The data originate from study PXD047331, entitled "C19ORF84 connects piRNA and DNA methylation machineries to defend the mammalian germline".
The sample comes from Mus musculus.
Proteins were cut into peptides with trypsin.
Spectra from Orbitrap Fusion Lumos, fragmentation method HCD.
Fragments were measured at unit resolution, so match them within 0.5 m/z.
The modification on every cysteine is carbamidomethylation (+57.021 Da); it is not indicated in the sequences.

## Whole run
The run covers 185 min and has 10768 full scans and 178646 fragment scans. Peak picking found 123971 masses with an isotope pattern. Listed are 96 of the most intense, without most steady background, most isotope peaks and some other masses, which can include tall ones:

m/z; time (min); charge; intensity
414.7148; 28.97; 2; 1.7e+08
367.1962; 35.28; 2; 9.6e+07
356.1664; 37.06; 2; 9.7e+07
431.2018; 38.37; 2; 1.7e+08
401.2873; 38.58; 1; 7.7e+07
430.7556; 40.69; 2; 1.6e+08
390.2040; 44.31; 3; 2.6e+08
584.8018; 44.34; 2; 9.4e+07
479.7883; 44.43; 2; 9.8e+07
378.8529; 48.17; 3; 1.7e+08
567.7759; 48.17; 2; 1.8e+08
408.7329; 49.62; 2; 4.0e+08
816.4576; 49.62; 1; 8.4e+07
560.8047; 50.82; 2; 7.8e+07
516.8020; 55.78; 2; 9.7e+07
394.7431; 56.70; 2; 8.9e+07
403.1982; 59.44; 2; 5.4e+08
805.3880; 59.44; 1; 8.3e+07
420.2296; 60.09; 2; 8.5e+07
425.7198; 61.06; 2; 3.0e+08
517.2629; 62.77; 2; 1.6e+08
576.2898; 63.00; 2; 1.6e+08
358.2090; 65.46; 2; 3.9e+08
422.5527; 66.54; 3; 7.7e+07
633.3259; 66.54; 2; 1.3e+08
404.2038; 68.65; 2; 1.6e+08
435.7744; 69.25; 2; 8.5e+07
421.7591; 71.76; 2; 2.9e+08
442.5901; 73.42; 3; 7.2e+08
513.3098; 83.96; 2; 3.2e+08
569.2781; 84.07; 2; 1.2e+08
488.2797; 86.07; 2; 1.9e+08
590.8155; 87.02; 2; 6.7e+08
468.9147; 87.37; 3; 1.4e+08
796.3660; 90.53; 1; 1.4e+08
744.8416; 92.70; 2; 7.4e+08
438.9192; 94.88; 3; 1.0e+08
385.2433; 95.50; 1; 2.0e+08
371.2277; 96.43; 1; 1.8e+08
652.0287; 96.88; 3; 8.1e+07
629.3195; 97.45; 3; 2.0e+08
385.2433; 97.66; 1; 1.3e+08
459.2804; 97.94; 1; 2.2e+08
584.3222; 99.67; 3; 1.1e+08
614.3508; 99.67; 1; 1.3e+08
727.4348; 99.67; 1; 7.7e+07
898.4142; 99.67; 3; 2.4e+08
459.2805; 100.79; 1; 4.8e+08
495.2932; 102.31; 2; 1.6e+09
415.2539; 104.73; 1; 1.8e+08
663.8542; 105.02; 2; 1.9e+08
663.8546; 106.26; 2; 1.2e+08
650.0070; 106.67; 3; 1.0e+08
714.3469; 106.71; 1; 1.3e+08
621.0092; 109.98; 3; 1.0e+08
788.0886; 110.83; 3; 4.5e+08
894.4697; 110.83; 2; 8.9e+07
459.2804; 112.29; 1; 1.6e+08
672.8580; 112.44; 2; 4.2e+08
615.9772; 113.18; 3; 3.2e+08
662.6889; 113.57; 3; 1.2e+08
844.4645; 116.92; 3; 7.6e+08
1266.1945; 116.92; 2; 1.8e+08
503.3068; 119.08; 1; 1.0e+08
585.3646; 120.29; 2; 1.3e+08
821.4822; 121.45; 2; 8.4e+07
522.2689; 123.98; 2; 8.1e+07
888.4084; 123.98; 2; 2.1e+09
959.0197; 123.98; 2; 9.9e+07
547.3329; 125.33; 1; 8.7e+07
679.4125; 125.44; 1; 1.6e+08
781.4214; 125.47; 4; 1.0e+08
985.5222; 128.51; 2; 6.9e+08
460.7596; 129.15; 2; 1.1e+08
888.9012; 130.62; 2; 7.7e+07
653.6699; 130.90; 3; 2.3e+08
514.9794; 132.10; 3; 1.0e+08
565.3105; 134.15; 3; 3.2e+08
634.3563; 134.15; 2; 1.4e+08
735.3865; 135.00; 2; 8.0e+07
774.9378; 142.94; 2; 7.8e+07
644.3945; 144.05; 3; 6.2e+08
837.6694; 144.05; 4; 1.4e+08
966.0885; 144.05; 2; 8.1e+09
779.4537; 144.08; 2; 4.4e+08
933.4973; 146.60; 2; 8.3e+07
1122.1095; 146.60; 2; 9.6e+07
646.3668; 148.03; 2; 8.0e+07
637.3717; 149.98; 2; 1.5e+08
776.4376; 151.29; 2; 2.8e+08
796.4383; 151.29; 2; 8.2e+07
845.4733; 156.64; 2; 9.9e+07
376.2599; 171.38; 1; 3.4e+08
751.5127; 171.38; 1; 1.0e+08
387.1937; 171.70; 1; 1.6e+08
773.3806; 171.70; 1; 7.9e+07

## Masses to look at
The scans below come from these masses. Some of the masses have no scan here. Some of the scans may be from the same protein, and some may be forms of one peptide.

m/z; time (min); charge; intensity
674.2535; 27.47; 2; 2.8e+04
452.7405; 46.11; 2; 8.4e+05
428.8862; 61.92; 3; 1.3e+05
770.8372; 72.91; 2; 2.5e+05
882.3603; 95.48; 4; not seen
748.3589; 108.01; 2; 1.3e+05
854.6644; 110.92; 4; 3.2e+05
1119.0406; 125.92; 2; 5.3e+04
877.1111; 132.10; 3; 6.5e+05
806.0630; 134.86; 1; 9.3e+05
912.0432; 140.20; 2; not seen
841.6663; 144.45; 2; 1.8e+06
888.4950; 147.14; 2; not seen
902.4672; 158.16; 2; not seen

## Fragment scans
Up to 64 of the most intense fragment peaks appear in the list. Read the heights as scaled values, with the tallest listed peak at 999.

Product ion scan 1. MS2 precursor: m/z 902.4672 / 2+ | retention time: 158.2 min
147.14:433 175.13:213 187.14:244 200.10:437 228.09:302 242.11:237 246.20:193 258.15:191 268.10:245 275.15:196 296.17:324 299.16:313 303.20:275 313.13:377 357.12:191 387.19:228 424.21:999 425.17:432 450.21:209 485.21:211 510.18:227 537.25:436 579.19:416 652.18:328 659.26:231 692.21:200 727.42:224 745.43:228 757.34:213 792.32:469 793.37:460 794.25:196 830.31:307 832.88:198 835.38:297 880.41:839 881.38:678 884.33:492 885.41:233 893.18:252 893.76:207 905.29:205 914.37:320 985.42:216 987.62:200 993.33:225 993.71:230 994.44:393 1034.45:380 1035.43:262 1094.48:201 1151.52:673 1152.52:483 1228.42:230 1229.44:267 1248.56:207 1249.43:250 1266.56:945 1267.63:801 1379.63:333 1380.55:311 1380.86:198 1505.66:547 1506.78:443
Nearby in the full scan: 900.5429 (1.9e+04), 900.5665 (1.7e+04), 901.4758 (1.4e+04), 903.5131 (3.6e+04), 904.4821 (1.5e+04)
Marked peaks: y1+ at 147.14, y2+ at 275.15, y4+ at 485.21, y7+ at 914.37, y8+ at 985.42, y12+ at 1505.66, b2+ at 228.09, b3+ at 299.16, y2-NH3+ at 258.15, a2+ at 200.10, p-H2O++ at 893.18, y12+ isotope at 1506.78
Putative IDs: {"NLAPFFEAWGWPIQK": 0.90}
Source protein: TRPM8 channel-associated factor 1 (Tcaf1, Q8BNE1)

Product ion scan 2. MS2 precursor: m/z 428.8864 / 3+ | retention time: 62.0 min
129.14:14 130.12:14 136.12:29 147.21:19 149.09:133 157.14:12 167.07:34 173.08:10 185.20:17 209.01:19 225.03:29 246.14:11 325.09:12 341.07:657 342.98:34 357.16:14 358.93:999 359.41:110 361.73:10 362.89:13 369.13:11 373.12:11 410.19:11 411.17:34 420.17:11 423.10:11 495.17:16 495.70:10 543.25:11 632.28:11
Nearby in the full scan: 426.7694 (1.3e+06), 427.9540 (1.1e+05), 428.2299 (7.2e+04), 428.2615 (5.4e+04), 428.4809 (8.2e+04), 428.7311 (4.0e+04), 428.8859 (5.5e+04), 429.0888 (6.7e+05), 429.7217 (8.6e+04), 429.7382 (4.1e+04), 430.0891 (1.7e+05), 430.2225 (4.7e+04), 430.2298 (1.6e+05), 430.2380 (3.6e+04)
Marked peaks: a3+ at 358.93
Putative IDs: {"CLIHEGAM(ox)PIK": 0.90}
Source protein: Basement membrane-specific heparan sulfate proteoglycan core protein (Hspg2, Q05793)

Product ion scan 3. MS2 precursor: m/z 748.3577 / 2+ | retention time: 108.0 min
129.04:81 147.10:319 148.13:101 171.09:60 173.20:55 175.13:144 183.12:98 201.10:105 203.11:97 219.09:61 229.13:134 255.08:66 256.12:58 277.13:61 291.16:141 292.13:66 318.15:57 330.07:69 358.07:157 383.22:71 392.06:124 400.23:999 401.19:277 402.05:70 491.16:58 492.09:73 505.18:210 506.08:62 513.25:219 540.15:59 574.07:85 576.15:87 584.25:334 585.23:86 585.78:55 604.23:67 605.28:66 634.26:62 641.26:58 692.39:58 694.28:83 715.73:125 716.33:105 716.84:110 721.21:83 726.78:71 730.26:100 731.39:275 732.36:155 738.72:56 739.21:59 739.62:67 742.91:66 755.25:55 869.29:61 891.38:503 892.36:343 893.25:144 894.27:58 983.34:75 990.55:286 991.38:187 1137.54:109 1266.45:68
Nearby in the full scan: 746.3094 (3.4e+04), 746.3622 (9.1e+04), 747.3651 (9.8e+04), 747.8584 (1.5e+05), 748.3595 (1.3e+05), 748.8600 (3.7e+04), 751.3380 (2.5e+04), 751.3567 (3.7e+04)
Marked peaks: y1+ at 175.13, y3+ at 400.23, y4+ at 513.25, y5+ at 584.25, y6+ at 731.39, y7+ at 891.38, y8+ at 990.55, y9+ at 1137.54, y10+ at 1266.45, b2+ at 229.13, b3+ at 358.07, b4+ at 505.18, b5+ at 604.23, y3-NH3+ at 383.22, a2+ at 201.10, a3+ at 330.07, a5+ at 576.15, y3+ isotope at 401.19, b4+ isotope at 506.08, y5+ isotope at 585.23, y6+ isotope at 732.36, y7+ isotope at 892.36, y8+ isotope at 991.38
Putative IDs: {"IDEM(ox)VCFALPQR selected as M+1": 0.99}
Source protein: ATPase family AAA domain-containing protein 3A (Atad3a, Q925I1)

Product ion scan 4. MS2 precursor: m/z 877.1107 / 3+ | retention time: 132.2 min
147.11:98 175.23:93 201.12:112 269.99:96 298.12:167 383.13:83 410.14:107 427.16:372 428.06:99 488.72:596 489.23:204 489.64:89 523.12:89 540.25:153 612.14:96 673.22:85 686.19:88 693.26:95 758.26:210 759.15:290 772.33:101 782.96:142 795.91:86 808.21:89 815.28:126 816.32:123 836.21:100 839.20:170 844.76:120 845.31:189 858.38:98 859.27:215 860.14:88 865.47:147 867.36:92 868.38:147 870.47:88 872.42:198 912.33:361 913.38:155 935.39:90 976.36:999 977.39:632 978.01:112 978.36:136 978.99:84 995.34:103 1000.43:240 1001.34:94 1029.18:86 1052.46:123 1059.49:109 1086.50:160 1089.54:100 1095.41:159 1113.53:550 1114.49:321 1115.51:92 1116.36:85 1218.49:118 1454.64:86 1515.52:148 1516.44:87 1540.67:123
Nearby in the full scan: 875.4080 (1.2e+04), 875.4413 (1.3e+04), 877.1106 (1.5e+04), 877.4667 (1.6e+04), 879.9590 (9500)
Marked peaks: y6+ at 808.21, y8+ at 976.36, y8++ at 488.72, y9+ at 1089.54, y10+ at 1218.49, y13+ at 1515.52, y13++ at 758.26, y14++ at 815.28, y16++ at 935.39, y17+++ at 673.22, y18++ at 1059.49, y23+++ at 839.20, b4+ at 383.13, b7+ at 612.14, b8+ at 759.15, b9+ at 872.42, b10+ at 1000.43, b11+ at 1113.53, b11-H2O+ or y19++ at 1095.41, y8+ isotope at 977.39, b10+ isotope at 1001.34, b11+ isotope at 1114.49, y13+ isotope at 1516.44
Putative IDs: {"LGPDGATFLQIPAEEIPAYM(ox)SVHR selected as M+1": 0.98}
Source protein: TRPM8 channel-associated factor 1 (Tcaf1, Q8BNE1)

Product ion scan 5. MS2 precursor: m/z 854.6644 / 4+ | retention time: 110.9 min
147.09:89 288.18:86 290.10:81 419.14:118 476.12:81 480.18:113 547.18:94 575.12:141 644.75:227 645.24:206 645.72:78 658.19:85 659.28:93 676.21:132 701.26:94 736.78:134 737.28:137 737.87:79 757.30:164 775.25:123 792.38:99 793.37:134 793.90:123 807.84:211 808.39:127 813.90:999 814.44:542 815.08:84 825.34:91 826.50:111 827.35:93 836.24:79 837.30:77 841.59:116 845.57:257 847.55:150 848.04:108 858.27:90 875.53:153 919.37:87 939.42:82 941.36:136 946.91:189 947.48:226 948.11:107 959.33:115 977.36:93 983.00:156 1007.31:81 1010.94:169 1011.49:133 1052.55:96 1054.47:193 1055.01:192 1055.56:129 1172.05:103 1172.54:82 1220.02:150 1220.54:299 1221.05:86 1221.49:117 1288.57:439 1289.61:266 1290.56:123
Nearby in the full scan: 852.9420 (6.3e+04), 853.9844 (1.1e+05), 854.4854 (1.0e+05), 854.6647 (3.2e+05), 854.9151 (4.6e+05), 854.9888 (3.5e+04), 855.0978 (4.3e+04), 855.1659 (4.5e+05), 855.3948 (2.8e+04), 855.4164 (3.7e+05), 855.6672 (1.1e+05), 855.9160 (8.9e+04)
Marked peaks: y2+ at 288.18, y6+ at 792.38, y8+ at 1007.31, y11+ at 1288.57, y17++ at 947.48, y18++ at 983.00, y19++ at 1010.94, y20++ at 1054.47, y22++ at 1172.05, y23++ at 1220.54, y23+++ at 813.90, y24+++ at 847.55, b2+ at 290.10, b3+ at 419.14, b4+ at 476.12, b5+ at 575.12, b6+ at 676.21, b7+ at 775.25, b9+ at 977.36, b6-H2O+ at 658.19, b7-H2O+ at 757.30, b8-H2O+ at 858.27, b9-H2O+ at 959.33, a5+ at 547.18, y11+ isotope at 1289.61
Putative IDs: {"CEEGVTVTTPSM(ox)SGAGSYLALPALTNTHHELR": 0.99}
Source protein: Basement membrane-specific heparan sulfate proteoglycan core protein (Hspg2, Q05793)

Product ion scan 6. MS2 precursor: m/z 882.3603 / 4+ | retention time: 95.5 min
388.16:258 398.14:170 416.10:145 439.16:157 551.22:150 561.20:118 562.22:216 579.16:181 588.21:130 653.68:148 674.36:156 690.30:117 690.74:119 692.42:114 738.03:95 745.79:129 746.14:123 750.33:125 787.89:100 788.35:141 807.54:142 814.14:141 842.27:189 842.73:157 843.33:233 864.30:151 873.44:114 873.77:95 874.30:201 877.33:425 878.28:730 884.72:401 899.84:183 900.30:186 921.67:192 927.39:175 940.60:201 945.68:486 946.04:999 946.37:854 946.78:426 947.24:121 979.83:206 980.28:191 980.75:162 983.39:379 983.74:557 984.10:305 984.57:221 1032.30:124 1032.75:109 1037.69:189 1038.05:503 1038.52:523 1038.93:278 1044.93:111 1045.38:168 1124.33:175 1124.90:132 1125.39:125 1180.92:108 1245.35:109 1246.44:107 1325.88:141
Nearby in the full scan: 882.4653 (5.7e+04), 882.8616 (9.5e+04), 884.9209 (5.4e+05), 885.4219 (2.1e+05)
Marked peaks: y15++ at 842.27, y16++ at 900.30, y17++ at 979.83, y19++ at 1124.33, y20++ at 1180.92, y20+++ at 787.89, y21++ at 1245.35, y24+++ at 946.04, y25+++ at 983.74, y26+++ at 1038.05, b5+ at 416.10, b6+ at 579.16, b7+ at 692.42, b5-H2O+ at 398.14, b6-H2O+ at 561.20, b7-H2O+ at 674.36, y8++ or b9++ at 439.16, y8+ or b9+ at 877.33, b23++ or y22++ at 1325.88
Putative IDs: {"TGSGLYLGQCELCECN(deam)GHSDLCHPETGACSR": 0.60}
Source protein: Basement membrane-specific heparan sulfate proteoglycan core protein (Hspg2, Q05793), if the peptide is right

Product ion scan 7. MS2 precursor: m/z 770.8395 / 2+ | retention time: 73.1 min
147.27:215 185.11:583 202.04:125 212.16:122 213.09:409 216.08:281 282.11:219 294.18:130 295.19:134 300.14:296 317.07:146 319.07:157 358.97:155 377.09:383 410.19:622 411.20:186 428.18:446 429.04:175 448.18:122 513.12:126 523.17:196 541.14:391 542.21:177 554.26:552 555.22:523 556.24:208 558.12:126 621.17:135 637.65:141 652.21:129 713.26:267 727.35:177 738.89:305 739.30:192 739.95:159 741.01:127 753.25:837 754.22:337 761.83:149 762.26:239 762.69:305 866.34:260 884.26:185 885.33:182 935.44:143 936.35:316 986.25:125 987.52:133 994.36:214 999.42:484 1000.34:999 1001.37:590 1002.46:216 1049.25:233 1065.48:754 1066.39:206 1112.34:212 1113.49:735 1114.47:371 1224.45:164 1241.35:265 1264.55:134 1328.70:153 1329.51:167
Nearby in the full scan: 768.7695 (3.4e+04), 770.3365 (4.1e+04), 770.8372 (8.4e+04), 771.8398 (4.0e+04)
Marked peaks: y3+ at 319.07, y5+ at 523.17, y6+ at 652.21, y7+ at 753.25, y8+ at 866.34, y9+ at 994.36, y10+ at 1065.48, b3+ at 377.09, b3-H2O+ at 358.97, b9-H2O+ at 1000.34, a4+ or y4-H2O+ at 448.18, p-H2O++ at 761.83, p-NH3++ at 762.69, y7+ isotope at 754.22, b9-H2O+ isotope at 1001.37, y10+ isotope at 1066.39
Putative IDs: {"CSEVAQLTEGM(ox)SGR": 0.98}
Source protein: ATPase family AAA domain-containing protein 3A (Atad3a, Q925I1)

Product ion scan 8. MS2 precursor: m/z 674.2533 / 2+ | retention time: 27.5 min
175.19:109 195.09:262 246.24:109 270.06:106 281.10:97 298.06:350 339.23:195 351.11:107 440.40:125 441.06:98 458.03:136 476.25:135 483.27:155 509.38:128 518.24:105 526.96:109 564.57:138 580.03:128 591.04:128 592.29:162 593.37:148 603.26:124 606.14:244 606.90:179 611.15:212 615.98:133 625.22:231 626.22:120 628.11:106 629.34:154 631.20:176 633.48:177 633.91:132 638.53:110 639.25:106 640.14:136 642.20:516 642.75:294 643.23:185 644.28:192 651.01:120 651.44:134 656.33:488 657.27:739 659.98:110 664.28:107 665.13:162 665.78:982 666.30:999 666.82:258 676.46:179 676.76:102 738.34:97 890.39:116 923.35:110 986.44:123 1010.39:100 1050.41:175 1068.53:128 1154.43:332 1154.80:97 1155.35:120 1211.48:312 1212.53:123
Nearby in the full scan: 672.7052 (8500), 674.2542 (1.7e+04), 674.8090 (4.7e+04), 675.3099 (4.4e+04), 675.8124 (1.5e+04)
Marked peaks: y1+ at 175.19, y3+ at 440.40, y5+ at 656.33, y7+ at 890.39, y8+ at 1050.41, b2+ at 298.06, b3+ at 458.03, y5-NH3+ at 639.25, a2+ at 270.06, p-H2O++ at 665.13
Putative IDs: {"CHCM(ox)SESHQR": 0.99}
Source protein: DNA/RNA-binding protein KIN17 (Kin, Q8K339)

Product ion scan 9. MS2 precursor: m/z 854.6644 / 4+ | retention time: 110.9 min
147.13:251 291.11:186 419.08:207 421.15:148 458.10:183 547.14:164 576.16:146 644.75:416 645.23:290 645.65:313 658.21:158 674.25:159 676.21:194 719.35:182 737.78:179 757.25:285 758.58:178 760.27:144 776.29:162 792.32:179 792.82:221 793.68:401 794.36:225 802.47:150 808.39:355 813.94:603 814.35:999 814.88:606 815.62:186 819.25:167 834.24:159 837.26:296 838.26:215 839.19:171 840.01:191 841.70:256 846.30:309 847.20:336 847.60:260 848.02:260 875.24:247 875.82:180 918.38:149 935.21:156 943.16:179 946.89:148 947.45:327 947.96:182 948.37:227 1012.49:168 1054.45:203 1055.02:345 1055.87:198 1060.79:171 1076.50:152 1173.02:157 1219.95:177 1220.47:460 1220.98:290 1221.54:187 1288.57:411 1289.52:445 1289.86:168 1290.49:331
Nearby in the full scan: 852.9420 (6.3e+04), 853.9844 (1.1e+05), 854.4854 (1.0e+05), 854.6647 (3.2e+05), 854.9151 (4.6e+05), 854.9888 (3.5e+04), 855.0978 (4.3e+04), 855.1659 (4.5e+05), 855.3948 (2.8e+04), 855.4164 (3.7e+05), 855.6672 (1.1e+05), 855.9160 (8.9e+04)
The same precursor as scan 5 and at about the same time. Shared peaks include scan 5's b3+, b6+, y6+, y11+, y17++, y23++, y23+++ and y24+++.
Marked peaks: y6+ at 792.32, y11+ at 1288.57, y11++ at 644.75, y14++ at 793.68, y16++ at 918.38, y17++ at 947.45, y20++ at 1055.02, y23++ at 1220.47, y23+++ at 813.94, y24+++ at 847.60, y27+++ at 947.96, b3+ at 419.08, b6+ at 676.21, b17++ at 834.24, b4-H2O+ at 458.10, b6-H2O+ at 658.21, b7-H2O+ at 757.25, y15++ or y25-H2O+++ at 875.24
Putative IDs: {"CEEGVTVTTPSM(ox)SGAGSYLALPALTNTHHELR": 0.90}
Source protein: Basement membrane-specific heparan sulfate proteoglycan core protein (Hspg2, Q05793)

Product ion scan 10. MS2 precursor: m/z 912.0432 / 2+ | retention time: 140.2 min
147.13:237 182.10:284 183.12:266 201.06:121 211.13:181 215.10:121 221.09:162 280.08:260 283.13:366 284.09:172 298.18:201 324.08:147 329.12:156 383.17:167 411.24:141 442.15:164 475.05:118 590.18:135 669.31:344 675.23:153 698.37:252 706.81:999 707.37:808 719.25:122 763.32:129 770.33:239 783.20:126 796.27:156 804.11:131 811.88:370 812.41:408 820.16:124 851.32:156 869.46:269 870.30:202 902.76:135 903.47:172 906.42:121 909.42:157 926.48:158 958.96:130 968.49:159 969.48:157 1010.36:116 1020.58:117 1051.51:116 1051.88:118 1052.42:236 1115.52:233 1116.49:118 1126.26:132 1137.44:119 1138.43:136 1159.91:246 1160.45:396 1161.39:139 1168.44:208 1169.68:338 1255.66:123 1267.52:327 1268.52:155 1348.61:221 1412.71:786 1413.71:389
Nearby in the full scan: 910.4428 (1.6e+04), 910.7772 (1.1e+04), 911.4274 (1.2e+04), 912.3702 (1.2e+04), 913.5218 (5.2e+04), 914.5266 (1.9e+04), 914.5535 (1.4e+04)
Marked peaks: y1+ at 147.13, y6+ at 669.31, y7+ at 770.33, y8+ at 869.46, y9+ at 968.49, y10+ at 1115.52, y13+ at 1412.71, y13++ at 706.81, y14++ at 763.32, y15++ at 812.41, b2+ at 201.06, b3+ at 298.18, b4+ at 411.24, y4-NH3+ at 442.15, b3-H2O+ at 280.08, a4+ at 383.17, a9+ at 926.48, y10+ isotope at 1116.49, y13+ isotope at 1413.71
Putative IDs: {"LSPLPSLM(ox)VVTPLAQIK": 0.99}
Source protein: BCAS3 microtubule associated cell migration factor (Bcas3, Q8CCN5)

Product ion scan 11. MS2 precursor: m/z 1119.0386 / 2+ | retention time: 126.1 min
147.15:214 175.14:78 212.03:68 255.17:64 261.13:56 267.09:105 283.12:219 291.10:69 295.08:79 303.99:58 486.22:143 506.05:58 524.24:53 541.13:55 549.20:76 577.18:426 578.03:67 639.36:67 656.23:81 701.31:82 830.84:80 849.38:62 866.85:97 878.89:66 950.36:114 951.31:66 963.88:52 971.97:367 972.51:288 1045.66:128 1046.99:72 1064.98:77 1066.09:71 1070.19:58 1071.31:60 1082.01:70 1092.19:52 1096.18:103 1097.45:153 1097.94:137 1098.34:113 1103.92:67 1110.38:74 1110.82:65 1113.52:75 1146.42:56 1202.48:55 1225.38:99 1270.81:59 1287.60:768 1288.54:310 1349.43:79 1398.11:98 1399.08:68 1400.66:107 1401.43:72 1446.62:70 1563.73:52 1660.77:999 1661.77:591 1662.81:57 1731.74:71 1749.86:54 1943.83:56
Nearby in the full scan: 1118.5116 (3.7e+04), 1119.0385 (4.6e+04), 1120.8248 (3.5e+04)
Marked peaks: y1+ at 175.14, y4+ at 486.22, y6+ at 701.31, y11+ at 1287.60, y12+ at 1400.66, y13+ at 1563.73, y14+ at 1660.77, y14++ at 830.84, y15+ at 1731.74, y15++ at 866.85, y17++ at 971.97, y18++ at 1045.66, b2+ at 295.08, b4+ at 506.05, b5+ at 577.18, b8+ at 950.36, b6-H2O+ at 656.23, a2+ at 267.09, a5+ at 549.20, b5+ isotope at 578.03, b8+ isotope at 951.31, y11+ isotope at 1288.54, y14+ isotope at 1661.77
Putative IDs: {"M(ox)FPNAPYLPSCLESQPTIR": 0.99}
Source protein: Wilms tumor protein homolog (Wt1, P22561)

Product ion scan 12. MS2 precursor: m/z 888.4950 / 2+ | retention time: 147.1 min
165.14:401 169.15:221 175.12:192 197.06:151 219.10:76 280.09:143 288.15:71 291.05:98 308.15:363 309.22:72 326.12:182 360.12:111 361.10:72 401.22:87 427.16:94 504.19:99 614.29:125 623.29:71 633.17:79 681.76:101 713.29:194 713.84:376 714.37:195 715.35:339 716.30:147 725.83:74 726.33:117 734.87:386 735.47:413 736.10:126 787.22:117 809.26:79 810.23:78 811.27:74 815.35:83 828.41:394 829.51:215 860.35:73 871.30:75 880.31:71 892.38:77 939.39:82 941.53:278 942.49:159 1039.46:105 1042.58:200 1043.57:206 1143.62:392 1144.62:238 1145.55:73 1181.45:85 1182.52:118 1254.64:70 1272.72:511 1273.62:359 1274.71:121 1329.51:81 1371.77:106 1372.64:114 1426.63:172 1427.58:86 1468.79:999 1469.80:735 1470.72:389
Marked peaks: y1+ at 175.12, y2+ at 288.15, y3+ at 401.22, y5+ at 614.29, y6+ at 715.35, y7+ at 828.41, y8+ at 941.53, y9+ at 1042.58, y10+ at 1143.62, y11+ at 1272.72, y12+ at 1371.77, y13+ at 1468.79, y13++ at 734.87, y14++ at 815.35, b2+ at 308.15, b4+ at 504.19, b5+ at 633.17, y11-H2O+ at 1254.64, y13-H2O++ at 725.83, b2-NH3+ at 291.05, a2+ at 280.09, y7+ isotope at 829.51, y8+ isotope at 942.49, y10+ isotope at 1144.62, y11+ isotope at 1273.62, y12+ isotope at 1372.64, y13+ isotope at 1469.80
Putative IDs: {"FCPVETTLLTNVLLR": 0.90}
Source protein: Lipoyl amidotransferase LIPT1, mitochondrial (Lipt1, Q8VCM4)

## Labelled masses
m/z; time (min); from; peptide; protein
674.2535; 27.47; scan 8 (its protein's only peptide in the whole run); CHCM(ox)SESHQR; Kin (rests on one peptide)
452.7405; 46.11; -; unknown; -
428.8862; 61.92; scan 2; CLIHEGAM(ox)PIK; Hspg2
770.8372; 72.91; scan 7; CSEVAQLTEGM(ox)SGR; Atad3a
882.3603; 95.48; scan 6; TGSGLYLGQCELCECN(deam)GHSDLCHPETGACSR (uncertain); Hspg2, if the peptide is right
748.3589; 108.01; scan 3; IDEM(ox)VCFALPQR selected as M+1; Atad3a
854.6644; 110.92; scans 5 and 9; CEEGVTVTTPSM(ox)SGAGSYLALPALTNTHHELR; Hspg2
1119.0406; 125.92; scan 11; M(ox)FPNAPYLPSCLESQPTIR; Wt1
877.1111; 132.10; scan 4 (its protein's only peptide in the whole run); LGPDGATFLQIPAEEIPAYM(ox)SVHR selected as M+1; Tcaf1 (rests on one peptide)
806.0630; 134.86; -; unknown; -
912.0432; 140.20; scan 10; LSPLPSLM(ox)VVTPLAQIK; Bcas3
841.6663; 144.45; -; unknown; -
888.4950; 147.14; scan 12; FCPVETTLLTNVLLR; Lipt1
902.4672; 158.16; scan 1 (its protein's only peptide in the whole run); NLAPFFEAWGWPIQK; Tcaf1 (rests on one peptide)

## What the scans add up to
- Scans 1 and 4: 2 peptides of TRPM8 channel-associated factor 1 (Tcaf1, Q8BNE1). These scans cover residues 440-463 and 883-897 of its 924 residues.
- Scans 2, 5 and 9: 2 peptides of Basement membrane-specific heparan sulfate proteoglycan core protein (Hspg2, Q05793). These scans cover residues 2365-2375 and 3238-3269 of its 3707 residues. Scan 6 may belong here too.
- Scans 3 and 7: 2 peptides of ATPase family AAA domain-containing protein 3A (Atad3a, Q925I1). These scans cover residues 466-477 and 514-527 of its 591 residues.